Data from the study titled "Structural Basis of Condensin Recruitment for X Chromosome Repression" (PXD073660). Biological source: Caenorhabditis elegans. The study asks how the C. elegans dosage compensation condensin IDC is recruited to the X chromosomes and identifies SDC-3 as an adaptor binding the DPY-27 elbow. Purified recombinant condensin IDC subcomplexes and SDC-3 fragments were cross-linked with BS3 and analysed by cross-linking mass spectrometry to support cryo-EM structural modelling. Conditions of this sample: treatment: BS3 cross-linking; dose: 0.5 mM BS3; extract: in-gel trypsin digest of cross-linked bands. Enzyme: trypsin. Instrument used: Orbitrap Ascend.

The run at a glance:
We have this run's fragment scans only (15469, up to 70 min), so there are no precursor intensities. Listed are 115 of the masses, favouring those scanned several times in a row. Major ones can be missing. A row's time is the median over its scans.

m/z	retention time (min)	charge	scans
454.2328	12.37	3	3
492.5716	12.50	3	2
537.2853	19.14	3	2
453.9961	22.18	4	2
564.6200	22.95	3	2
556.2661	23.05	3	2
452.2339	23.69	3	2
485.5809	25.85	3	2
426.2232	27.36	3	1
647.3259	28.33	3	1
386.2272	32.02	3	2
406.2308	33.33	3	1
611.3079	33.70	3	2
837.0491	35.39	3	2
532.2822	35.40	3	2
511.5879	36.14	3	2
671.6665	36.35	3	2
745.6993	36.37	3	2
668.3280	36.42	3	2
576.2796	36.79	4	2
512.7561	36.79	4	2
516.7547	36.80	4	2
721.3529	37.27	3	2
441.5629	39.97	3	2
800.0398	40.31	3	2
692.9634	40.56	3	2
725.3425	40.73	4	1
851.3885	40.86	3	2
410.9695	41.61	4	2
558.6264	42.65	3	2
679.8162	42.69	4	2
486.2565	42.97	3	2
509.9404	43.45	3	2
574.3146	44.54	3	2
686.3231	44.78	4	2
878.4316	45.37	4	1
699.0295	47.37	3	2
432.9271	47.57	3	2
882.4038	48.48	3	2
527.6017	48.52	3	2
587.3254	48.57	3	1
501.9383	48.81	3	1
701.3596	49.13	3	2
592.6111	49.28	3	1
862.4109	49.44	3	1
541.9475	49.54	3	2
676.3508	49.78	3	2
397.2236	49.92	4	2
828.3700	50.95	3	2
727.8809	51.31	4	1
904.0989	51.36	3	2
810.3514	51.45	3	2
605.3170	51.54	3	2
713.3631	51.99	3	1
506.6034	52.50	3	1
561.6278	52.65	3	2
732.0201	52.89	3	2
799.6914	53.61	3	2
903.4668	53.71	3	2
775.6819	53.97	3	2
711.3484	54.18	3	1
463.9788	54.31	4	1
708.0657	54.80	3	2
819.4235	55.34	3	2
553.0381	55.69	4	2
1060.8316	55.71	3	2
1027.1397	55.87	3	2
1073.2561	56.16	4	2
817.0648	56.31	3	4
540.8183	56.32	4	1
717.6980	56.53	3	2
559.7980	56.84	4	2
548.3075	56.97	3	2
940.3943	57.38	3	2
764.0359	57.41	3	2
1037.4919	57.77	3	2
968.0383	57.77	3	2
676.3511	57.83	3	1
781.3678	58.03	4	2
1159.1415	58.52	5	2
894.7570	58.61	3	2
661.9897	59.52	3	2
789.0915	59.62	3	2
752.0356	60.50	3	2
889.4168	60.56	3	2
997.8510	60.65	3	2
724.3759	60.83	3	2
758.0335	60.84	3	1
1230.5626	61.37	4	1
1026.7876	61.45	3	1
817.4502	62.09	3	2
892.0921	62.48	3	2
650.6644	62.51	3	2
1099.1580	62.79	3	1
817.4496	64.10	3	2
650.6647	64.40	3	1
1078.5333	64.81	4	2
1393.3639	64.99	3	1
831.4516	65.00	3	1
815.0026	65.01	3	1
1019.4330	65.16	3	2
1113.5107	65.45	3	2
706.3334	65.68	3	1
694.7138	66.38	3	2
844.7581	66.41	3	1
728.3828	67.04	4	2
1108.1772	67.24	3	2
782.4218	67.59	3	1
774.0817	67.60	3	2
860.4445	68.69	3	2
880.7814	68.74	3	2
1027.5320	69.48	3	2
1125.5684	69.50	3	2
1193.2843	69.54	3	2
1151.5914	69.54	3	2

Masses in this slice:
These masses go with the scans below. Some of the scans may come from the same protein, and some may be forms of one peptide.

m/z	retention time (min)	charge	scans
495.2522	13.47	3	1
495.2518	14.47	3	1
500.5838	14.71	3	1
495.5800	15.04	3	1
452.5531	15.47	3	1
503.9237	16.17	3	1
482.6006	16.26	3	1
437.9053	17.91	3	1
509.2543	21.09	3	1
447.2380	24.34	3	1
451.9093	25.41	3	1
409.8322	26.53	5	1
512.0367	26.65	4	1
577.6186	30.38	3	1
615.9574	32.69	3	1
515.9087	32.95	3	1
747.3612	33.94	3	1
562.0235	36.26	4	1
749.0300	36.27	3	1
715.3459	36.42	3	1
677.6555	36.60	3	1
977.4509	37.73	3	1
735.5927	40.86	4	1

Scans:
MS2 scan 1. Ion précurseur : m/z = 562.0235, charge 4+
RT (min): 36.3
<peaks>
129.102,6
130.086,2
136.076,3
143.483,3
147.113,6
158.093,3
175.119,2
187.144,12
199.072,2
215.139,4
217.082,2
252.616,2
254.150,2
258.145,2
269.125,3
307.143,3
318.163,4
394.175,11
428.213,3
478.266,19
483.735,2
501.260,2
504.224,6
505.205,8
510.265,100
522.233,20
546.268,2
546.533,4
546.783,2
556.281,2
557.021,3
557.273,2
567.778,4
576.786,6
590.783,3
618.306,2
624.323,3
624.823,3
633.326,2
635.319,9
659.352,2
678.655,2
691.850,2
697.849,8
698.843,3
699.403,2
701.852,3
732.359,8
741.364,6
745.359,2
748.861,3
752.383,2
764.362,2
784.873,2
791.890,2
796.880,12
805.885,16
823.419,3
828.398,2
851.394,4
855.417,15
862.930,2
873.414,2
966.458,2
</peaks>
Matched peaks: {"y4": 522.233, "b15 2+": 805.885, "a2": 187.144, "b15-H2O 2+": 796.880, "y3": 394.175, "y5": 635.319, "b14-H2O 2+": 732.359, "b13 2+": 697.849, "y4-NH3": 505.205, "y4-H2O": 504.224, "b14 2+": 741.364, "y1": 147.113, "b11 2+": 576.786, "y1-H2O": 129.102, "y7": 851.394, "y5 2+": 318.163, "b2": 215.139, "b11-H2O 2+": 567.778, "b12-H2O 2+ isotope": 624.823, "b12-H2O 2+": 624.323, "y2": 307.143, "y10 2+": 590.783, "int(ES-H2O)": 199.072, "b12 2+": 633.326, "b9 2+": 483.735, "y1-NH3": 130.086, "int(ES)": 217.082, "b9": 966.458, "y6": 764.362, "y4-H2O 2+": 252.616}
Proposed peptide: TIANDKGEHVSIESEIQSC(cam)K, 0.99
Protein: Mitotic chromosome and X-chromosome-associated protein mix-1 (mix-1, Q09591)

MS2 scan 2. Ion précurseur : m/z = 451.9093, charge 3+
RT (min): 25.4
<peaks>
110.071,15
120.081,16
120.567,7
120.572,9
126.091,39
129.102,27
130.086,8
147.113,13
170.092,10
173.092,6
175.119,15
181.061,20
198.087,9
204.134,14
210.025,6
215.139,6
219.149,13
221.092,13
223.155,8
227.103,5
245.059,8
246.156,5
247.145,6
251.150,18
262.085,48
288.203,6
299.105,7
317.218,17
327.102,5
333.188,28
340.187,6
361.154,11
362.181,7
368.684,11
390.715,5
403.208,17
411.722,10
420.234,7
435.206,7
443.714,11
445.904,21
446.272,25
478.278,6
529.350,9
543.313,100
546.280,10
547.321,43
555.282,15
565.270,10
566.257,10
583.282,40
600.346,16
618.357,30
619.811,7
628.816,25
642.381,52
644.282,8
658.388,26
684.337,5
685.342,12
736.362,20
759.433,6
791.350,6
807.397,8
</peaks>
Matched peaks: {"y5": 547.321, "immonium K(ac)-NH3": 126.091, "y6": 618.357, "y3": 333.188, "y4": 446.272, "precursor-H2O 3+": 445.904, "b6": 736.362, "b2": 251.150, "y6-H2O": 600.346, "y1": 175.119, "immonium H": 110.071, "b6 2+": 368.684, "b5": 566.257, "a2": 223.155, "b7": 807.397, "b3-H2O": 362.181, "y2": 246.156}
Proposed peptide: HLEGEK(ac)ATLSAR, 0.90
Protein: Mitotic chromosome and X-chromosome-associated protein mix-1 (mix-1, Q09591)

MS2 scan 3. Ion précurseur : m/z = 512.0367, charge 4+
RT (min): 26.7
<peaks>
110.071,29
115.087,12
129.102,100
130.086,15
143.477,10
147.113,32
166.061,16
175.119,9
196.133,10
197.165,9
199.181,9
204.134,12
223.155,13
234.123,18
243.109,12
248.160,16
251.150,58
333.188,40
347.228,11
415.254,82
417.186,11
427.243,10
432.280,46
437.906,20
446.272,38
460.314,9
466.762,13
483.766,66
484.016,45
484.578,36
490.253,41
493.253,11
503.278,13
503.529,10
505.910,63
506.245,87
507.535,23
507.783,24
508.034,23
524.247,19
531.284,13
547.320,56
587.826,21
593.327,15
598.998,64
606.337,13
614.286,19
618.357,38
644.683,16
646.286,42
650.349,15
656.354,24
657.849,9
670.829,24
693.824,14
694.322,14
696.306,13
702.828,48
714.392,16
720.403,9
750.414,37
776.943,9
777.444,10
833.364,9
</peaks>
Compared with scan 2, the neutral mass is about 691.41 Da heavier. Recurring here: that scan's y1, y3, y4, y5 and y6. Shifted by that mass, divided by the ion's charge: that scan's b6 2+ to 714.392 (b12 2+ here).
Matched peaks: {"y17 4+": 483.766, "y16 3+": 598.998, "b2": 251.150, "y5": 547.320, "y17 4+ isotope": 484.016, "y3": 333.188, "y6": 618.357, "y4": 446.272, "immonium H": 110.071, "precursor-NH3 4+": 507.783, "y12 2+": 656.354, "precursor-NH3 4+ isotope": 508.034, "precursor-H2O 4+": 507.535, "y11 2+": 587.826, "y12 3+": 437.906, "b12 2+": 714.392, "y17 3+": 644.683, "b11 2+": 650.349, "y9 2+": 466.762, "b5": 606.337, "a2": 223.155, "y10 2+": 531.284, "b4": 493.253, "b7-H2O 2+": 427.243, "y14 2+ isotope": 777.444, "y1": 175.119, "y13 2+": 720.403, "y14 2+": 776.943}
Proposed peptide: LHNQIKHLEGEKATLSAR, 0.99
Protein: Mitotic chromosome and X-chromosome-associated protein mix-1 (mix-1, Q09591)

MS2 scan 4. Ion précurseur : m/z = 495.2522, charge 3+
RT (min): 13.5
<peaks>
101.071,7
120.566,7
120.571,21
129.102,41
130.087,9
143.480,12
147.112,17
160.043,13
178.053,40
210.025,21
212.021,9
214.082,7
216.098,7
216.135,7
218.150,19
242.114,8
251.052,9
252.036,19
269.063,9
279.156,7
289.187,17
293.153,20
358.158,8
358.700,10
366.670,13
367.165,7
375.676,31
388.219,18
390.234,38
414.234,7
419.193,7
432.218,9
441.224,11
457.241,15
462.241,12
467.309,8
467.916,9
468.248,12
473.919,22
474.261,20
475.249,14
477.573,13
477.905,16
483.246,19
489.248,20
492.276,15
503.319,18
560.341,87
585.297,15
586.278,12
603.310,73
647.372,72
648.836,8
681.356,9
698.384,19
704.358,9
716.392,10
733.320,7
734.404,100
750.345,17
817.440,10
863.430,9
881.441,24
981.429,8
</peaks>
Matched peaks: {"y8": 734.404, "y6": 560.341, "b6": 603.310, "y7": 647.372, "y1-H2O": 129.102, "y4": 390.234, "b7 2+": 375.676, "y9": 881.441, "precursor-CH4SO 3+": 473.919, "b6-H2O 2+": 293.153, "precursor-H2O 3+": 489.248, "y2": 218.150, "y5": 503.319, "b4": 388.219, "y3": 289.187, "y1": 147.112, "b7": 750.345, "b6-H2O": 585.297, "b5-H2O": 457.241, "b5": 475.249, "b7-H2O 2+": 366.670, "b6-NH3": 586.278, "y9 2+": 441.224, "y8-H2O 2+": 358.700, "y8-H2O": 716.392, "y9-CH4SO": 817.440, "y9-H2O 2+": 432.218, "y1-NH3": 130.087, "y9-H2O": 863.430, "b10": 981.429, "b7-NH3 2+": 367.165, "b8 2+": 419.193, "int(SQ)": 216.098, "b2": 216.135, "immonium Q": 101.071, "b7-NH3": 733.320}
Proposed peptide: KSTASQM(ox)SSGITAAK, 0.99
Protein: Mitotic chromosome and X-chromosome-associated protein mix-1 (mix-1, Q09591)

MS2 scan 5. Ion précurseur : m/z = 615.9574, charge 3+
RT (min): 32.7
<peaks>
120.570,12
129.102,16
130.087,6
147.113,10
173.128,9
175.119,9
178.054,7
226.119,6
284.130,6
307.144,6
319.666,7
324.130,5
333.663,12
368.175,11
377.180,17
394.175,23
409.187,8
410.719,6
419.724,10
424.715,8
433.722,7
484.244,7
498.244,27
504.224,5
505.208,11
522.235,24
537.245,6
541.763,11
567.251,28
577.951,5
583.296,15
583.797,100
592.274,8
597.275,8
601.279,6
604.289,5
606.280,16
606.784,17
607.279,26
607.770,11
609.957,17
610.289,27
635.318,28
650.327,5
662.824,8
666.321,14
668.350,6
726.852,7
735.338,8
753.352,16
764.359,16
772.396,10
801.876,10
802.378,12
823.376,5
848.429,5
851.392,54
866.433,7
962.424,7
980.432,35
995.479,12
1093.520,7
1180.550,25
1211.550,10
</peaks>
Compared with scan 1, this peptide measures about 399.21 Da lighter. The peaks in common include that scan's y1, y2, y3, y4, y5, y6 and y7. Shifted by that mass, divided by the ion's charge: that scan's b9 to 567.251 (b5 here), b9 2+ to 284.130 (b5 2+ here), b11 2+ to 377.180 (b7 2+ here), b12 2+ to 433.722 (b8 2+ here), b13 2+ to 498.244 (b9 2+ here).
Matched peaks: {"y7": 851.392, "y8": 980.432, "b5": 567.251, "y5": 635.318, "precursor-NH3 3+": 610.289, "b9 2+": 498.244, "y10": 1180.550, "y4": 522.235, "y3": 394.175, "precursor-H2O 3+": 609.957, "b7 2+": 377.180, "b11 2+ isotope": 606.784, "b11 2+": 606.280, "y1-H2O": 129.102, "y6": 764.359, "b7": 753.352, "b6": 666.321, "b9": 995.479, "y14 2+ isotope": 802.378, "b6 2+": 333.663, "b7-H2O 2+": 368.175, "y4-NH3": 505.208, "b10 2+": 541.763, "b11": 1211.550, "y1": 147.113, "y14 2+": 801.876, "b8-H2O 2+": 424.715, "b7-H2O": 735.338, "b11-H2O 2+": 597.275, "b12 2+": 662.824, "b8": 866.433, "b13 2+": 726.852, "y8-H2O": 962.424, "y9": 1093.520, "b8 2+": 433.722, "y2": 307.144, "b5 2+": 284.130, "y1-NH3": 130.087, "b2-H2O": 226.119, "y4-H2O": 504.224, "int(GEH)": 324.130, "b8-H2O": 848.429}
Proposed peptide: DKGEHVSIESEIQSC(cam)K, 0.99
Protein: Mitotic chromosome and X-chromosome-associated protein mix-1 (mix-1, Q09591)

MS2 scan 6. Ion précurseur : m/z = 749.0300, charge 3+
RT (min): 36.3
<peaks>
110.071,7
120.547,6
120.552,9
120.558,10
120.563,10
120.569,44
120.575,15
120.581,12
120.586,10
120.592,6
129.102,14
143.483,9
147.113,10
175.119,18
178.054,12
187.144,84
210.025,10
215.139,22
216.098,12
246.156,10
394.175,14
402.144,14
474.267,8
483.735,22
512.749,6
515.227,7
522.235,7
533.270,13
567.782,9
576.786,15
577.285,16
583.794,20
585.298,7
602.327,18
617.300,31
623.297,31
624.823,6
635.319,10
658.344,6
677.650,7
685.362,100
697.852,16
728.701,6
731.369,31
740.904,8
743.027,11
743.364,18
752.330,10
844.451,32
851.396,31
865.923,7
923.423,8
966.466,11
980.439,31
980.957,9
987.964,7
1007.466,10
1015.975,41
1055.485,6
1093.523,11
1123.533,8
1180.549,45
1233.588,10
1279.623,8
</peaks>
Same neutral mass as scan 1, in a different charge state and at about the same time. Recurring here: scan 1's b9 2+, b11 2+, b13 2+, y1, y3, y4, y5 and y7.
Matched peaks: {"a2": 187.144, "y10": 1180.549, "y18 2+": 1015.975, "y8": 980.439, "y7": 851.396, "b9 2+": 483.735, "b2": 215.139, "precursor-NH3 3+": 743.364, "b11 2+ isotope": 577.285, "b13 2+": 697.852, "b11 2+": 576.786, "y1-H2O": 129.102, "y3": 394.175, "b10 2+": 533.270, "int(QS)": 216.098, "y9": 1093.523, "precursor-H2O 3+": 743.027, "b9": 966.466, "y18-NH3 2+": 1007.466, "y5": 635.319, "y1": 147.113, "b11-H2O 2+": 567.782, "y11": 1279.623, "y18 3+": 677.650, "y15 2+": 865.923, "y4": 522.235, "immonium H": 110.071}
Proposed peptide: TIANDKGEHVSIESEIQSC(cam)K, 0.99
Protein: Mitotic chromosome and X-chromosome-associated protein mix-1 (mix-1, Q09591)

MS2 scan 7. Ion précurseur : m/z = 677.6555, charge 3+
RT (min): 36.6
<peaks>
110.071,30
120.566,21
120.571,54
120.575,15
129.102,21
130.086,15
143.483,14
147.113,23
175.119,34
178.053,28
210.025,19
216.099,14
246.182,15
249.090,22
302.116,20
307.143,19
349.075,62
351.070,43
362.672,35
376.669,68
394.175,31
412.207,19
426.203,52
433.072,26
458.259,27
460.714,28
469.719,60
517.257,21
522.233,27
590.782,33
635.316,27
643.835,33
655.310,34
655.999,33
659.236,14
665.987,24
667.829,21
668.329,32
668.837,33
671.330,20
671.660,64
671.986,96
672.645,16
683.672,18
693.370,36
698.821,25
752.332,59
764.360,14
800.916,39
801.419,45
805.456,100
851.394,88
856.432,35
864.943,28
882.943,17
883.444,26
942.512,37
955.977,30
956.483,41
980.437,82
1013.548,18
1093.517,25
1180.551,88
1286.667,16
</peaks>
Relative to scan 5, this peptide measures about 185.09 Da heavier. Recurring here: that scan's y1, y2, y3, y4, y5, y6, y8 and y9. Moved by the same mass, divided by the ion's charge: scan 5's b5 to 752.332 (b7 here), b5 2+ to 376.669 (b7 2+ here), b6 2+ to 426.203 (b8 2+ here), b7 2+ to 469.719 (b9 2+ here), b9 to 1180.551 (b11 here).
Matched peaks: {"b11": 1180.551, "b8": 851.394, "y8": 980.437, "b7 2+": 376.669, "b9 2+": 469.719, "b7": 752.332, "b8 2+": 426.203, "b11 2+": 590.782, "y3": 394.175, "immonium H": 110.071, "b9-H2O 2+": 460.714, "y4": 522.233, "y5": 635.316, "b13 2+": 698.821, "y9": 1093.517, "y1": 147.113, "y1-H2O": 129.102, "b10-H2O 2+": 517.257, "y2": 307.143, "y1-NH3": 130.086, "int(QS)": 216.099, "y6": 764.360}
Proposed peptide: ANDKGEHVSIESEIQSC(cam)K, 0.99
Protein: Mitotic chromosome and X-chromosome-associated protein mix-1 (mix-1, Q09591)

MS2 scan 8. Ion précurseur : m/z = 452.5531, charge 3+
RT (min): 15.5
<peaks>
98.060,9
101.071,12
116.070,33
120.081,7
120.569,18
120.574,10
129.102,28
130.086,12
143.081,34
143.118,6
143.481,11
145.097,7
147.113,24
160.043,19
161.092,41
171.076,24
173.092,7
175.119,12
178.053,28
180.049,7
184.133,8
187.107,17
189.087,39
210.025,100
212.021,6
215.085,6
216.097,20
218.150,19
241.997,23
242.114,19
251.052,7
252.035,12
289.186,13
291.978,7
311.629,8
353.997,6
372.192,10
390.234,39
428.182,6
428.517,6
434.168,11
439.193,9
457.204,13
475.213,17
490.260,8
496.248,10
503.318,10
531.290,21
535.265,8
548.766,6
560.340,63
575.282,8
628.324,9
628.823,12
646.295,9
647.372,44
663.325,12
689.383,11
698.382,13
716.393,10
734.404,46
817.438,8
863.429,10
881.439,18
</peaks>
Compared with scan 4, the neutral mass is about 128.10 Da lighter. Recurring here: that scan's y2, y3, y4, y5, y6, y7, y8 and y9. Shifted by that mass: that scan's b6 to 475.213 (b5 here).
Matched peaks: {"y6": 560.340, "y8": 734.404, "y7": 647.372, "a2": 161.092, "y4": 390.234, "b2": 189.087, "int(AA)": 143.081, "y1-H2O": 129.102, "y1": 147.113, "b2-H2O": 171.076, "int(SQ)": 216.097, "b3-H2O": 242.114, "y2": 218.150, "y9": 881.439, "b5": 475.213, "y4-NH3 2+": 187.107, "b5-H2O": 457.204, "y3": 289.186, "immonium Q": 101.071, "y1-NH3": 130.086, "int(ASQM(ox))": 434.168, "y9-H2O": 863.429, "y10-H2O 2+": 496.248, "y5": 503.318, "y8-H2O": 716.393, "y12-H2O 2+": 575.282, "y9-CH4SO": 817.438, "y3 2+": 145.097, "int(TA)": 173.092, "y11 2+": 548.766}
Proposed peptide: STASQM(ox)SSGITAAK, 0.99
Protein: Mitotic chromosome and X-chromosome-associated protein mix-1 (mix-1, Q09591)

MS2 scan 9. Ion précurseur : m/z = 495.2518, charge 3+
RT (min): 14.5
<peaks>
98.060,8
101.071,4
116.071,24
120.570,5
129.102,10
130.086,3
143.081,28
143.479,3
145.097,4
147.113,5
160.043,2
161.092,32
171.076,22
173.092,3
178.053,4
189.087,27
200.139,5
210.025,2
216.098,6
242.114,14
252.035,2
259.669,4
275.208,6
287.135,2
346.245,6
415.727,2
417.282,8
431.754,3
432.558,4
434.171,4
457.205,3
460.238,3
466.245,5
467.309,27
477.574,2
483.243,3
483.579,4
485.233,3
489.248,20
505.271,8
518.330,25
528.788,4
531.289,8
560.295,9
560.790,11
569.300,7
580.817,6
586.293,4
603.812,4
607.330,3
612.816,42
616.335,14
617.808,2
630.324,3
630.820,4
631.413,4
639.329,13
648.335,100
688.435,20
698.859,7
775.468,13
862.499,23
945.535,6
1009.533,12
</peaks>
Relative to scan 8, this peptide measures about 128.10 Da heavier. Shared peaks include that scan's b2 and y1. Moved by the same mass: that scan's y2 to 346.245 (y3 here), y3 to 417.282 (y4 here), y4 to 518.330 (y5 here), y5 to 631.413 (y6 here), y6 to 688.435 (y7 here).
Matched peaks: {"y13 2+": 648.335, "y12 2+": 612.816, "a2": 161.092, "int(AA)": 143.081, "b2": 189.087, "y5": 518.330, "y9": 862.499, "b2-H2O": 171.076, "precursor-H2O 3+": 489.248, "y7": 688.435, "y13-CH4SO 2+": 616.335, "b3-H2O": 242.114, "y8": 775.468, "y13-H2O 2+": 639.329, "y10": 1009.533, "y11-NH3 2+": 560.790, "y1-H2O": 129.102, "y11-H2O 2+": 560.295, "y10 2+": 505.271, "y4": 417.282, "y14 2+": 698.859, "y11 2+": 569.300, "y3": 346.245, "int(SQ)": 216.098, "y2": 275.208, "y12-CH4SO 2+": 580.817, "y10-CH4SO": 945.535, "y14 3+": 466.245, "y1": 147.113, "int(AK)": 200.139, "y5 2+": 259.669, "immonium Q": 101.071, "int(TA-CO)": 145.097, "y6": 631.413, "y13 3+": 432.558, "y12-H2O 2+": 603.812, "int(ASQM(ox))": 434.171, "b5-H2O": 457.205, "int(TA)": 173.092, "y1-NH3": 130.086, "y9 2+": 431.754, "int(ASQ)": 287.135}
Proposed peptide: STASQM(ox)SSGITAAKK, 0.99
Protein: Mitotic chromosome and X-chromosome-associated protein mix-1 (mix-1, Q09591)

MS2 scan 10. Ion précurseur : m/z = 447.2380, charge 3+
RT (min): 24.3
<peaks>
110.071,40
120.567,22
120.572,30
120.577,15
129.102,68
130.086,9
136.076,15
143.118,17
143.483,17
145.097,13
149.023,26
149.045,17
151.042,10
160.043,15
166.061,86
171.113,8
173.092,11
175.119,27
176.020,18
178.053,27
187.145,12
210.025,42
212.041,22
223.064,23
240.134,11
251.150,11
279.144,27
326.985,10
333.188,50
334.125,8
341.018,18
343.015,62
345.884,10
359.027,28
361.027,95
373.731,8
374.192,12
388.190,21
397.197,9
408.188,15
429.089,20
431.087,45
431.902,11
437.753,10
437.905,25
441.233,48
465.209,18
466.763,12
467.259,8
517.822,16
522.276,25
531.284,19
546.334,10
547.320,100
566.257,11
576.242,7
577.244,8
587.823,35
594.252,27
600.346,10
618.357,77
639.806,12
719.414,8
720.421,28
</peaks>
Relative to scan 2, the neutral mass is about 14.01 Da lighter. Recurring here: that scan's y1, y3, y5 and y6.
Matched peaks: {"y5": 547.320, "b1": 166.061, "y6": 618.357, "y3": 333.188, "precursor-H2O 3+": 441.233, "immonium H": 110.071, "y11 2+": 587.823, "b2": 279.144, "b5": 594.252, "y1": 175.119, "y10-H2O 2+": 522.276, "b7-H2O 2+": 388.190, "y10 2+": 531.284, "b4": 465.209, "b3": 408.188, "int(AT-CO)": 145.097, "y9 2+": 466.763, "a2": 251.150, "a5": 566.257, "int(AT)": 173.092, "y6-H2O": 600.346, "b7 2+": 397.197, "y7 2+": 373.731, "b5-H2O": 576.242}
Proposed peptide: (fo)-HLEGEKATLSAR, 0.85
Protein: Mitotic chromosome and X-chromosome-associated protein mix-1 (mix-1, Q09591)

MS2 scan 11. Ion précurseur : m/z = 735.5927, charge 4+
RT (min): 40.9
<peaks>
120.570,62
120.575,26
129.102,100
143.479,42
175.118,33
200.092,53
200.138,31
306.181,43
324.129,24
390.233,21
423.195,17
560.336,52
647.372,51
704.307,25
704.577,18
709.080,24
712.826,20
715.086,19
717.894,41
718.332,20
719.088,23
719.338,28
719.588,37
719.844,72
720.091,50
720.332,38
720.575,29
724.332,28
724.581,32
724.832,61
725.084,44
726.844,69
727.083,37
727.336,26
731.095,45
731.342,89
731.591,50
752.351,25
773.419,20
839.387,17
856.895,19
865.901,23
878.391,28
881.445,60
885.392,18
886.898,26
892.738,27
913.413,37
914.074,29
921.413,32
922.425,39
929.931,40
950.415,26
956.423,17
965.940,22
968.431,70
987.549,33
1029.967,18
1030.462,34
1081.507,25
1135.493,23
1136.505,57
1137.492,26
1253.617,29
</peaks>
Compared with scan 4, this peptide measures about 1455.61 Da heavier. Recurring here: that scan's y4, y6, y7 and y9.
Matched peaks: {"y1-H2O": 129.102, "precursor-NH3 4+": 731.342, "b9": 968.431, "y9": 881.445, "y6": 560.336, "y7": 647.372, "precursor-NH3 4+ isotope": 731.591, "precursor-H2O 4+": 731.095, "y18 2+": 929.931, "b17 2+": 922.425, "b17-H2O 2+": 913.413, "b19 2+ isotope": 1030.462, "y18-NH3 2+": 921.413, "y2-H2O": 200.138, "b16-NH3 2+": 878.391, "b16 2+": 886.898, "b9-H2O": 950.415, "b7": 752.351, "b10": 1081.507, "b3": 324.129, "y17 2+": 865.901, "b18 2+": 965.940, "y4": 390.233, "y17-H2O 2+": 856.895, "b19 2+": 1029.967, "b4": 423.195, "b8": 839.387}
Proposed peptide: GEHVSIESEIQSC(cam)KSTASQM(ox)SSGITAAK, 0.90
Protein: Mitotic chromosome and X-chromosome-associated protein mix-1 (mix-1, Q09591)

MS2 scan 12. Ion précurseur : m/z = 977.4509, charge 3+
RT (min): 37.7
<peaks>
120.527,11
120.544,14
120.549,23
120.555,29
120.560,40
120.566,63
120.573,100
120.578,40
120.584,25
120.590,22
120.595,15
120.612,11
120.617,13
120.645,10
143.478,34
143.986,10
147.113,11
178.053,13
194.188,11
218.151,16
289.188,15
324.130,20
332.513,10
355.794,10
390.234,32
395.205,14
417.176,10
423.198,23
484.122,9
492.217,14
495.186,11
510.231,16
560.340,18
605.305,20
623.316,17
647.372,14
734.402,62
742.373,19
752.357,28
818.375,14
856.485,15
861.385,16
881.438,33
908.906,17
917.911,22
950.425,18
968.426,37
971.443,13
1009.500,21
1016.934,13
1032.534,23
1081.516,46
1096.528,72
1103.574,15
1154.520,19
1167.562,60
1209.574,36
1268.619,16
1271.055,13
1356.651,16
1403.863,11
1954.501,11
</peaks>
Compared with scan 11, the neutral mass is about 9.01 Da lighter. Recurring here: that scan's b4, b7, b9, b10, y4, y6, y7 and y9. Moved by the same mass, divided by the ion's charge: scan 11's b17 2+ to 917.911, y17 2+ to 861.385.
Matched peaks: {"y11": 1096.528, "y8": 734.402, "y12": 1167.562, "b10": 1081.516, "b9": 968.426, "b11": 1209.574, "y9": 881.438, "y4": 390.234, "b7": 752.357, "b4": 423.198, "y11-CH4SO": 1032.534, "b17 2+": 917.911, "y10": 1009.500, "b3": 324.130, "b6-H2O": 605.305, "y22 2+": 1154.520, "y15 2+": 742.373, "b9-H2O": 950.425, "y6": 560.340, "b17-H2O 2+": 908.906, "b6": 623.316, "y2": 218.151, "b5": 510.231, "y17 2+": 861.385, "y13": 1268.619, "y3": 289.188, "y12-CH4SO": 1103.574, "b5-H2O": 492.217, "y7": 647.372, "a4": 395.205, "b24 2+": 1271.055, "b19-NH3 2+": 1016.934, "precursor-H2O 3+": 971.443, "y1": 147.113, "int(QSC(triox)K)": 495.186}
Proposed peptide: GEHVSIESEIQSC(triox)KSTASQM(ox)SSGITAAK, 0.85
Protein: Mitotic chromosome and X-chromosome-associated protein mix-1 (mix-1, Q09591)

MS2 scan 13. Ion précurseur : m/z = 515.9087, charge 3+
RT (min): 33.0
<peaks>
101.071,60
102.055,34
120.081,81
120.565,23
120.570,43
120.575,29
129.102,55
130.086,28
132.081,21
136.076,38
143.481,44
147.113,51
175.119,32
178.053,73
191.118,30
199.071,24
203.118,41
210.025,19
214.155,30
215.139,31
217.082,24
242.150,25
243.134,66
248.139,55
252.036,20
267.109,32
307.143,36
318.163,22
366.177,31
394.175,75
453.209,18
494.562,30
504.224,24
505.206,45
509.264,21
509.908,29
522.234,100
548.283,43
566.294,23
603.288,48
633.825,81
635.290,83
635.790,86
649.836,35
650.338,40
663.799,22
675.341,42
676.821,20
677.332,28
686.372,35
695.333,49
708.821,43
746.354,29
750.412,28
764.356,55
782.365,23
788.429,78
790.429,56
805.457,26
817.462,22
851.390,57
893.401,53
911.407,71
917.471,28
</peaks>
Compared with scan 5, this peptide measures about 300.15 Da lighter. Shared peaks include scan 5's y1, y2, y3, y4, y6 and y7. Moved by the same mass: that scan's b5 to 267.109 (b2 here), b6 to 366.177 (b3 here), b7 to 453.209 (b4 here), b8 to 566.294 (b5 here), b9 to 695.333 (b6 here).
Matched peaks: {"y4": 522.234, "y3": 394.175, "b8": 911.407, "immonium Q": 101.071, "y7": 851.390, "y1-H2O": 129.102, "y6": 764.356, "b8-H2O": 893.401, "y1": 147.113, "b6": 695.333, "y4-NH3": 505.206, "b5-H2O": 548.283, "y2": 307.143, "a1": 102.055, "b2": 267.109, "b3": 366.177, "y6-H2O": 746.354, "precursor-H2O 3+": 509.908, "y1-NH3": 130.086, "b6-H2O": 677.332, "y4-H2O": 504.224, "b5": 566.294, "b7": 782.365, "y5 2+": 318.163, "b4": 453.209}
Proposed peptide: EHVSIESEIQSC(cam)K, 0.90
Protein: Mitotic chromosome and X-chromosome-associated protein mix-1 (mix-1, Q09591)

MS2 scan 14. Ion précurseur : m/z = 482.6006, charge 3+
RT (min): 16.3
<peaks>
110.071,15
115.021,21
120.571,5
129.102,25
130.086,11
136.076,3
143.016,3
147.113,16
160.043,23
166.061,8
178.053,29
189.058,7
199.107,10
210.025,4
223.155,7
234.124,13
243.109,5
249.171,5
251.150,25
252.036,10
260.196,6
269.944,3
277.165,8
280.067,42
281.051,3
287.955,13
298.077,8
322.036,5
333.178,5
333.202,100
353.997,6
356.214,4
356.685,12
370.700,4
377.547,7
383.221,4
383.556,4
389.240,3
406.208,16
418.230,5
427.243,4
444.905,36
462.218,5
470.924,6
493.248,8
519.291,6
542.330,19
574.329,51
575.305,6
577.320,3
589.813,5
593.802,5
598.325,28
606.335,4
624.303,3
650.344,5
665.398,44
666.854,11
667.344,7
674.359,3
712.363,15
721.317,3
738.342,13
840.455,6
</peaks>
Relative to scan 3, the neutral mass is about 599.34 Da lighter. Shared peaks include scan 3's b2, b4, b5 and b11 2+. Shifted by that mass, divided by the ion's charge: that scan's y12 2+ to 356.685 (y6 2+ here), y17 3+ to 444.905 (y11 3+ here).
Matched peaks: {"y11 3+": 444.905, "y10 2+": 598.325, "y1-H2O": 129.102, "b2": 251.150, "y1": 147.113, "immonium H": 110.071, "y6": 712.363, "y6 2+": 356.685, "y1-NH3": 130.086, "y11 2+": 666.854, "b4": 493.248, "a2": 223.155, "y5": 575.305, "y7": 840.455, "y10-NH3 2+": 589.813, "b11 2+": 650.344, "y4": 462.218, "y3": 333.178, "b5": 606.335, "b7-H2O 2+": 427.243}
Proposed peptide: LHNQIKHLEGEK, 0.99
Protein: Mitotic chromosome and X-chromosome-associated protein mix-1 (mix-1, Q09591)

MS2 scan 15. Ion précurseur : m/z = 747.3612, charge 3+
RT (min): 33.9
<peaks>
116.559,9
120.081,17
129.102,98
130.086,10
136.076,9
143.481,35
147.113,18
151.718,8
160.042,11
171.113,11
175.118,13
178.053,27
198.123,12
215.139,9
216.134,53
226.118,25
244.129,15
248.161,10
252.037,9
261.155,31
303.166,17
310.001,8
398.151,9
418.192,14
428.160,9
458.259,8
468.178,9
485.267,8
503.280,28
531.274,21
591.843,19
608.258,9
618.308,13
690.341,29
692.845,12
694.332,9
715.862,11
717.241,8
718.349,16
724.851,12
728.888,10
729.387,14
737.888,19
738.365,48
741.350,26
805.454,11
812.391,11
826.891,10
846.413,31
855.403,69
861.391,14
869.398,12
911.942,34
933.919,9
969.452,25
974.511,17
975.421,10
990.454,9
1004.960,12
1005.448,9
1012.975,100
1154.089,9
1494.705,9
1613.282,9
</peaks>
Matched peaks: {"y18 2+": 1012.975, "y1-H2O": 129.102, "y15 2+": 855.403, "b2": 216.134, "y16 2+": 911.942, "y2": 261.155, "y7": 846.413, "y11 2+": 690.341, "y4": 503.280, "precursor-H2O 3+": 741.350, "y17 2+": 969.452, "b5": 531.274, "y1": 147.113, "y8": 974.511, "b3": 303.166, "y19 3+": 718.349, "y2-NH3": 244.129, "b9": 861.391, "b4": 418.192, "y5": 618.308, "b16 2+": 869.398, "b2-H2O": 198.123, "int(IG)": 171.113, "y1-NH3": 130.086, "y14 2+": 826.891, "b18 2+": 990.454, "y12": 1494.705, "immonium Y": 136.076, "b17 2+": 933.919, "y4-H2O": 485.267}
Proposed peptide: SKSDIGSADNYQKEVDEINK, 0.99
Protein: Mitotic chromosome and X-chromosome-associated protein mix-1 (mix-1, Q09591)

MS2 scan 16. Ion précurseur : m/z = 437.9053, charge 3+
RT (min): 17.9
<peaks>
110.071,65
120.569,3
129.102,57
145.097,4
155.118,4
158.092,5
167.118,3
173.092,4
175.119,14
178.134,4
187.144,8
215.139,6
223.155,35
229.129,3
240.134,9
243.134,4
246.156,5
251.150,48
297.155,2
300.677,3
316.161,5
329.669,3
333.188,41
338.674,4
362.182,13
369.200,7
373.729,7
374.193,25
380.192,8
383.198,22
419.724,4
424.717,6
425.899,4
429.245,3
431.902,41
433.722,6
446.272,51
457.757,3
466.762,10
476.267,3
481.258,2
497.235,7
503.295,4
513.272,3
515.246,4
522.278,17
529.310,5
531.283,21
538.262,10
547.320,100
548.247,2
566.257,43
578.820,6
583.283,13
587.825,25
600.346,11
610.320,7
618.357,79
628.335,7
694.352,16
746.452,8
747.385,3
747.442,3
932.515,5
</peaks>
Compared with scan 10, the neutral mass is about 28.00 Da lighter. Shared peaks include scan 10's y1, y3, y5, y6, y7 2+, y9 2+, y10 2+ and y11 2+. Shifted by that mass, divided by the ion's charge: that scan's b2 to 251.150, b3 to 380.192, b5 to 566.257, b7 2+ to 383.198.
Matched peaks: {"y5": 547.320, "y6": 618.357, "immonium H": 110.071, "y4": 446.272, "b2": 251.150, "b5": 566.257, "y3": 333.188, "precursor-H2O 3+": 431.902, "a2": 223.155, "y11 2+": 587.825, "b7-H2O 2+": 374.193, "b7 2+": 383.198, "y10 2+": 531.283, "y10-H2O 2+": 522.278, "b6": 694.352, "y1": 175.119, "b3-H2O": 362.182, "y6-H2O": 600.346, "y9 2+": 466.762, "a5": 538.262, "y7": 746.452, "b3": 380.192, "int(TL-CO)": 187.144, "y7 2+": 373.729, "int(TL)": 215.139, "b8-H2O 2+": 424.717, "b8 2+": 433.722, "y11-H2O 2+": 578.820, "y3-NH3": 316.161, "y1-NH3": 158.092, "y2": 246.156, "y9": 932.515, "y5-H2O": 529.310, "int(AT)": 173.092, "int(LE)": 243.134, "int(AT-CO)": 145.097, "b6-H2O 2+": 338.674, "y6-H2O 2+": 300.677, "y2-NH3": 229.129, "b7-H2O": 747.385, "y4-NH3": 429.245, "y9-H2O 2+": 457.757, "b5-H2O": 548.247, "b9-H2O 2+": 481.258}
Proposed peptide: HLEGEKATLSAR, 0.99
Protein: Mitotic chromosome and X-chromosome-associated protein mix-1 (mix-1, Q09591)

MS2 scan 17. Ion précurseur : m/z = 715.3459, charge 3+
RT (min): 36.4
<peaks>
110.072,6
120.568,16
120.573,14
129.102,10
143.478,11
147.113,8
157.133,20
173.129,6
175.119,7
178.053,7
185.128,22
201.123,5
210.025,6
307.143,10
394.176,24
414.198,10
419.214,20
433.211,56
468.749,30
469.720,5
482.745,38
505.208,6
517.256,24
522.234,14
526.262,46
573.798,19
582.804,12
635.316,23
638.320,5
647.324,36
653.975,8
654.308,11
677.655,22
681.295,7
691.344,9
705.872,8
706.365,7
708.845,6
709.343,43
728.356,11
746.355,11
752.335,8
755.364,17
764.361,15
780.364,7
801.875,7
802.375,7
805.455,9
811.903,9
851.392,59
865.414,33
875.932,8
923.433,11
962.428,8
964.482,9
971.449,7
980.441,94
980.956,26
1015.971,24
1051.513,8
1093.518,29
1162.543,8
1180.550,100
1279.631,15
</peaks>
Against scan 1, this peptide measures about 101.05 Da lighter. Shared peaks include that scan's y1, y2, y3, y4, y5, y6 and y7. Moved by the same mass, divided by the ion's charge: that scan's b9 to 865.414 (b8 here), b9 2+ to 433.211 (b8 2+ here), b11 2+ to 526.262 (b10 2+ here), b12 2+ to 582.804 (b11 2+ here), b13 2+ to 647.324 (b12 2+ here).
Matched peaks: {"y10": 1180.550, "y8": 980.441, "y7": 851.392, "b8 2+": 433.211, "b10 2+": 526.262, "precursor-H2O 3+": 709.343, "b9 2+": 482.745, "b12 2+": 647.324, "b8": 865.414, "y9": 1093.518, "y18 2+": 1015.971, "y3": 394.176, "b10-H2O 2+": 517.256, "y5": 635.316, "y18 3+": 677.655, "b2": 185.128, "a2": 157.133, "b11-H2O 2+": 573.798, "b14 2+": 755.364, "y6": 764.361, "y4": 522.234, "b11 2+": 582.804, "y16 2+": 923.433, "b7": 728.356, "y6-H2O": 746.355, "y17 3+ isotope": 654.308, "b4": 414.198, "y2": 307.143, "y1-H2O": 129.102, "b15 2+": 811.903, "b9": 964.482, "y1": 147.113, "y8-H2O": 962.428, "b16 2+": 875.932, "b10": 1051.513, "y17 3+": 653.975, "y10-H2O": 1162.543, "y14 2+ isotope": 802.375, "y17-H2O 2+": 971.449, "y14 2+": 801.875, "immonium H": 110.072, "int(SI-CO)": 173.129, "y12 2+": 708.845, "y4-NH3": 505.208, "int(SI)": 201.123, "b12-H2O 2+": 638.320}
Proposed peptide: IANDKGEHVSIESEIQSC(cam)K, 0.99
Protein: Mitotic chromosome and X-chromosome-associated protein mix-1 (mix-1, Q09591)

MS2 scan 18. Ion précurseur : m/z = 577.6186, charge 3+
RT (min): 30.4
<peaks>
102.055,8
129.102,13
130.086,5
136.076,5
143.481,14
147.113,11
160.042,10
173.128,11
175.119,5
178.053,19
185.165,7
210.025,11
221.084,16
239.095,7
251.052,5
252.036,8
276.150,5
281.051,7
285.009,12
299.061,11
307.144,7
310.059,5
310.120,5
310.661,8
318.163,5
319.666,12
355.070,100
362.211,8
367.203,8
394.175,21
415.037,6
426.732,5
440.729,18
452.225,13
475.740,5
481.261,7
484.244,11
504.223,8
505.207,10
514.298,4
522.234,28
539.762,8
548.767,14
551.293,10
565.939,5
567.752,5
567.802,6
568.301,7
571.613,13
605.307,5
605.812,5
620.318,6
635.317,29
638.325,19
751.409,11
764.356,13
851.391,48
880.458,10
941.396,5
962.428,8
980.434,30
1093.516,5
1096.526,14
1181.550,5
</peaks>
Compared with scan 5, this peptide measures about 115.02 Da lighter. Shared peaks include that scan's y2, y3, y4, y5, y6, y7, y8 and y9. Moved by the same mass, divided by the ion's charge: scan 5's b5 to 452.225 (b4 here), b6 to 551.293 (b5 here), b6 2+ to 276.150 (b5 2+ here), b7 to 638.325 (b6 here), b7 2+ to 319.666 (b6 2+ here).
Matched peaks: {"y7": 851.391, "y8": 980.434, "y5": 635.317, "y4": 522.234, "y3": 394.175, "b6": 638.325, "b8 2+": 440.729, "b10": 1096.526, "b10 2+": 548.767, "y1-H2O": 129.102, "b4": 452.225, "y6": 764.356, "precursor-H2O 3+": 571.613, "b6 2+": 319.666, "b9 2+": 484.244, "y1": 147.113, "b7": 751.409, "y4-NH3": 505.207, "b5": 551.293, "b8": 880.458, "b6-H2O 2+": 310.661, "y4-H2O": 504.223, "y8-H2O": 962.428, "b7-H2O 2+": 367.203, "b10-H2O 2+": 539.762, "immonium E": 102.055, "y2": 307.144, "b6-H2O": 620.318, "b11 2+ isotope": 605.812, "b5 2+": 276.150, "y5 2+": 318.163, "y1-NH3": 130.086, "y9": 1093.516, "b11 2+": 605.307}
Proposed peptide: KGEHVSIESEIQSC(cam)K, 0.99
Protein: Mitotic chromosome and X-chromosome-associated protein mix-1 (mix-1, Q09591)

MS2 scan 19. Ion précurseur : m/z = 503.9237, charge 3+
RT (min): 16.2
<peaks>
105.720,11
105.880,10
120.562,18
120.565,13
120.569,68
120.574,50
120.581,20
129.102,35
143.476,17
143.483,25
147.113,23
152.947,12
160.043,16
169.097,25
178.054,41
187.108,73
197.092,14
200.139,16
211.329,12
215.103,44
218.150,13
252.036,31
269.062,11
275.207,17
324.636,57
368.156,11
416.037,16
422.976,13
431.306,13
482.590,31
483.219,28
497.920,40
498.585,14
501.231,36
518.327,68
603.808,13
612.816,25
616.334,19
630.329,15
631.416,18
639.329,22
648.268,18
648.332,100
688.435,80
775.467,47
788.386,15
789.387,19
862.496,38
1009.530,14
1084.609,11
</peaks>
Relative to scan 9, this peptide measures about 26.02 Da heavier. Shared peaks include scan 9's y5, y6, y7, y8, y9, y10, y12 2+ and y13 2+. Moved by the same mass: scan 9's b2 to 215.103.
Matched peaks: {"y13 2+": 648.332, "y7": 688.435, "a2": 187.108, "y5": 518.327, "y8": 775.467, "b2": 215.103, "precursor-H2O 3+": 497.920, "y9": 862.496, "b5": 501.231, "y1-H2O": 129.102, "precursor-CH4SO 3+": 482.590, "b5-H2O": 483.219, "y12 2+": 612.816, "y1": 147.113, "y13-H2O 2+": 639.329, "y13-CH4SO 2+": 616.334, "b6": 648.268, "y6": 631.416, "y2": 275.207, "int(AK)": 200.139, "b2-H2O": 197.092, "y10": 1009.530, "y12-H2O 2+": 603.808}
Proposed peptide: (+26)-STASQM(ox)SSGITAAKK, 0.85
Protein: Mitotic chromosome and X-chromosome-associated protein mix-1 (mix-1, Q09591)

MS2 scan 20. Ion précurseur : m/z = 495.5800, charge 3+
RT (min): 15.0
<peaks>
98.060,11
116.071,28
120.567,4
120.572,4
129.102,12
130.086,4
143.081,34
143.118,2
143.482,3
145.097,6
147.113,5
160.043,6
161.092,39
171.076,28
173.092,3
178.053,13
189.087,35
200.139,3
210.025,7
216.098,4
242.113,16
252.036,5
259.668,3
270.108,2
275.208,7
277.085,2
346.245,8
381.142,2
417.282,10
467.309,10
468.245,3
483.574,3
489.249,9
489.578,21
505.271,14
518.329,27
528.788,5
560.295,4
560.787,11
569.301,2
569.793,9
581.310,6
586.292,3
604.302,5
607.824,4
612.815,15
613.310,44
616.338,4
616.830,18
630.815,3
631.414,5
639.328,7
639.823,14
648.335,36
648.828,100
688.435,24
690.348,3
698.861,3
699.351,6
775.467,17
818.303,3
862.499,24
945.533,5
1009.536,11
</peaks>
Relative to scan 9, this peptide measures about 0.98 Da heavier. Recurring here: that scan's y5, y5 2+, y6, y7, y8, y9, y10 and y10 2+. Moved by the same mass, divided by the ion's charge: that scan's y11 2+ to 569.793, y12 2+ to 613.310, y13 2+ to 648.828, y14 2+ to 699.351.
Matched peaks: {"y13 2+": 648.828, "y12 2+": 613.310, "a2": 161.092, "b2": 189.087, "int(AA)": 143.081, "b2-H2O": 171.076, "y5": 518.329, "y7": 688.435, "y9": 862.499, "precursor-H2O 3+": 489.578, "y13-CH4SO 2+": 616.830, "y8": 775.467, "b3-H2O": 242.113, "y10 2+": 505.271, "y13-H2O 2+": 639.823, "y1-H2O": 129.102, "y11-H2O 2+": 560.787, "y10": 1009.536, "y4": 417.282, "y11 2+": 569.793, "y3": 346.245, "y2": 275.208, "int(TA-CO)": 145.097, "y12-CH4SO 2+": 581.310, "y14 2+": 699.351, "y12-H2O 2+": 604.302, "y1": 147.113, "y10-CH4SO": 945.533, "y6": 631.414, "y1-NH3": 130.086, "y5 2+": 259.668, "int(AK)": 200.139, "int(TA)": 173.092, "y14-H2O 2+": 690.348, "int(Q(deam)M(ox))": 277.085}
Proposed peptide: STASQ(deam)M(ox)SSGITAAKK, 0.95
Protein: Mitotic chromosome and X-chromosome-associated protein mix-1 (mix-1, Q09591)

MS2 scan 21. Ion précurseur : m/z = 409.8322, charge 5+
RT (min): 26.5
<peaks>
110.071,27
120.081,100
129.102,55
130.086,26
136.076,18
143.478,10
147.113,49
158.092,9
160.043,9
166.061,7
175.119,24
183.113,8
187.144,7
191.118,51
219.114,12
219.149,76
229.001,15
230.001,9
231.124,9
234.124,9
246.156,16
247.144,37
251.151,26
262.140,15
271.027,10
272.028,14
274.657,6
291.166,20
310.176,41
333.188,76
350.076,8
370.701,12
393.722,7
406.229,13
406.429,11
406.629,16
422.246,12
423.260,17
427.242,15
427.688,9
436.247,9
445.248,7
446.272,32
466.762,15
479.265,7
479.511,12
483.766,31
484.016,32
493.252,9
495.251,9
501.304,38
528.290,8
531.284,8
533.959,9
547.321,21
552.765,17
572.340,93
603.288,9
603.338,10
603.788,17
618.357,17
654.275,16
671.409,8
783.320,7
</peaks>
The same neutral mass as scan 3, at another charge and at about the same time. Shared peaks include scan 3's b4, y1, y3, y4, y5, y6, y9 2+ and y10 2+.
Matched peaks: {"y3": 333.188, "y4": 446.272, "immonium H": 110.071, "b2": 251.151, "y1": 175.119, "y5": 547.321, "b7 3+": 291.166, "y6": 618.357, "precursor-NH3 5+ isotope": 406.629, "y2": 246.156, "y9 2+": 466.762, "b7-H2O 2+": 427.242, "precursor-H2O 5+": 406.229, "precursor-NH3 5+": 406.429, "b4": 493.252, "b7 2+": 436.247, "b14 3+": 533.959, "y1-NH3": 158.092, "y10 2+": 531.284}
Proposed peptide: LHNQIKHLEGEKATLSAR, 0.99
Protein: Mitotic chromosome and X-chromosome-associated protein mix-1 (mix-1, Q09591)

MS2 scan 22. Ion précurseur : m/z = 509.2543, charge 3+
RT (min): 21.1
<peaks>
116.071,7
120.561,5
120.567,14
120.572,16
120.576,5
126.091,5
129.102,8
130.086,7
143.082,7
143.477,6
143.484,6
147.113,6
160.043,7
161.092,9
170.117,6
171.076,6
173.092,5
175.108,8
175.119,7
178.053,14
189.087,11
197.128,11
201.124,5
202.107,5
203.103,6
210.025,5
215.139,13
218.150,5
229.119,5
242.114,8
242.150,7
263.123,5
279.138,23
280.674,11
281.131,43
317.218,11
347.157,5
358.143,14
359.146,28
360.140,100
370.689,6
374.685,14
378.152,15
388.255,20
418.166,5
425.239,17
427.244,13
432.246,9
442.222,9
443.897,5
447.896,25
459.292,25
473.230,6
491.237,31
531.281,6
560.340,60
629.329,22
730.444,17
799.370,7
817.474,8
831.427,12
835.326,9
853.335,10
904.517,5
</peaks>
Against scan 9, this peptide measures about 42.01 Da heavier. The peaks in common include scan 9's b2 and y1. Shifted by that mass, divided by the ion's charge: scan 9's y2 to 317.218, y3 to 388.255, y4 to 459.292, y5 to 560.340, y5 2+ to 280.674.
Matched peaks: {"y5": 560.340, "y4": 459.292, "y3": 388.255, "y7": 730.444, "b2": 189.087, "y2": 317.218, "y5 2+": 280.674, "b9": 853.335, "b9-H2O": 835.326, "a2": 161.092, "b3-H2O": 242.114, "y8": 817.474, "y1-H2O": 129.102, "y1-NH3": 130.086, "y1": 147.113, "b2-H2O": 171.076, "y9": 904.517, "b4": 347.157, "immonium K(ac)-NH3": 126.091}
Proposed peptide: STASQM(ox)SSGITAAK(ac)K, 0.90
Protein: Mitotic chromosome and X-chromosome-associated protein mix-1 (mix-1, Q09591)

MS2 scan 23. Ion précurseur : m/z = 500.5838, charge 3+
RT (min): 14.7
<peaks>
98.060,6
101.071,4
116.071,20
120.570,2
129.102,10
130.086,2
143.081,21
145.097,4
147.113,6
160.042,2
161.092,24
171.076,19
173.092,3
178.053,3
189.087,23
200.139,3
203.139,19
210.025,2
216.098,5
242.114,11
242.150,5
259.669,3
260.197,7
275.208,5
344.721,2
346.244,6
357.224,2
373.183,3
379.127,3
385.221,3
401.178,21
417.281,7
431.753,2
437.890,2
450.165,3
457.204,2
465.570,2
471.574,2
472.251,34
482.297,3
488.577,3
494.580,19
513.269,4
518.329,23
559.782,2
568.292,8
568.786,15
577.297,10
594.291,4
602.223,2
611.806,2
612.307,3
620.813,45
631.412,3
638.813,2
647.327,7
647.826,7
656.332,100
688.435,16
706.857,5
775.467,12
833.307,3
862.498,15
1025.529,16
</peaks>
Against scan 9, the neutral mass is about 16.00 Da heavier. Recurring here: that scan's y4, y5, y5 2+, y6, y7, y8, y9 and y9 2+. Shifted by that mass, divided by the ion's charge: scan 9's y10 to 1025.529, y10 2+ to 513.269, y11 2+ to 577.297, y12 2+ to 620.813, y13 2+ to 656.332.
Matched peaks: {"y13 2+": 656.332, "y12 2+": 620.813, "a2": 161.092, "y5": 518.329, "b2": 189.087, "int(AA)": 143.081, "b2-H2O": 171.076, "precursor-H2O 3+": 494.580, "y10": 1025.529, "y7": 688.435, "y11-NH3 2+": 568.786, "y9": 862.498, "y8": 775.467, "b3-H2O": 242.114, "y11 2+": 577.297, "y1-H2O": 129.102, "y11-H2O 2+": 568.292, "y13-H2O 2+ isotope": 647.826, "y13-H2O 2+": 647.327, "y4": 417.281, "y1": 147.113, "y3": 346.244, "int(SQ)": 216.098, "y14 2+": 706.857, "y2": 275.208, "y10 2+": 513.269, "int(TA-CO)": 145.097, "immonium Q": 101.071, "y5 2+": 259.669, "y12-H2O 2+ isotope": 612.307, "int(TA)": 173.092, "int(AK)": 200.139, "y6": 631.412, "int(ASQM(diox))": 450.165, "int(SQM(diox))": 379.127, "y1-NH3": 130.086, "y12-H2O 2+": 611.806, "y14 3+": 471.574, "b5-H2O": 457.204, "y7 2+": 344.721, "y9 2+": 431.753, "y13 3+": 437.890}
Proposed peptide: STASQM(diox)SSGITAAKK, 0.90
Protein: Mitotic chromosome and X-chromosome-associated protein mix-1 (mix-1, Q09591)

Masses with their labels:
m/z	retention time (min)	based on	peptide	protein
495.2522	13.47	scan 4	KSTASQM(ox)SSGITAAK	mix-1
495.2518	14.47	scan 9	STASQM(ox)SSGITAAKK	mix-1
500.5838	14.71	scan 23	STASQM(diox)SSGITAAKK	mix-1
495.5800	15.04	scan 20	STASQ(deam)M(ox)SSGITAAKK	mix-1
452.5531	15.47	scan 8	STASQM(ox)SSGITAAK	mix-1
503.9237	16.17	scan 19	(+26)-STASQM(ox)SSGITAAKK	mix-1
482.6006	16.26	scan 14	LHNQIKHLEGEK	mix-1
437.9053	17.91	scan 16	HLEGEKATLSAR	mix-1
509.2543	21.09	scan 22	STASQM(ox)SSGITAAK(ac)K	mix-1
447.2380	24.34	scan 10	(fo)-HLEGEKATLSAR	mix-1
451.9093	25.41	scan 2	HLEGEK(ac)ATLSAR	mix-1
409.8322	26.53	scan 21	LHNQIKHLEGEKATLSAR	mix-1
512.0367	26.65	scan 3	LHNQIKHLEGEKATLSAR	mix-1
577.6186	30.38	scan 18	KGEHVSIESEIQSC(cam)K	mix-1
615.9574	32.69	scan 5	DKGEHVSIESEIQSC(cam)K	mix-1
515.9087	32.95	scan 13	EHVSIESEIQSC(cam)K	mix-1
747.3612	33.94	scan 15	SKSDIGSADNYQKEVDEINK	mix-1
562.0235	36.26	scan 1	TIANDKGEHVSIESEIQSC(cam)K	mix-1
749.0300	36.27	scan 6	TIANDKGEHVSIESEIQSC(cam)K	mix-1
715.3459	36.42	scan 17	IANDKGEHVSIESEIQSC(cam)K	mix-1
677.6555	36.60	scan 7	ANDKGEHVSIESEIQSC(cam)K	mix-1
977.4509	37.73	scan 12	GEHVSIESEIQSC(triox)KSTASQM(ox)SSGITAAK	mix-1
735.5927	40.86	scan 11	GEHVSIESEIQSC(cam)KSTASQM(ox)SSGITAAK	mix-1

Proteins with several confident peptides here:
- Scans 1, 2, 3, 4, 5, 6, 7, 8, 9, 10, 11, 12, 13, 14, 15, 16, 17, 18, 19, 20, 21, 22 and 23: 14 peptides of Mitotic chromosome and X-chromosome-associated protein mix-1 (mix-1, Q09591). These scans cover residues 386-420 and 425-462 of its 1244 residues.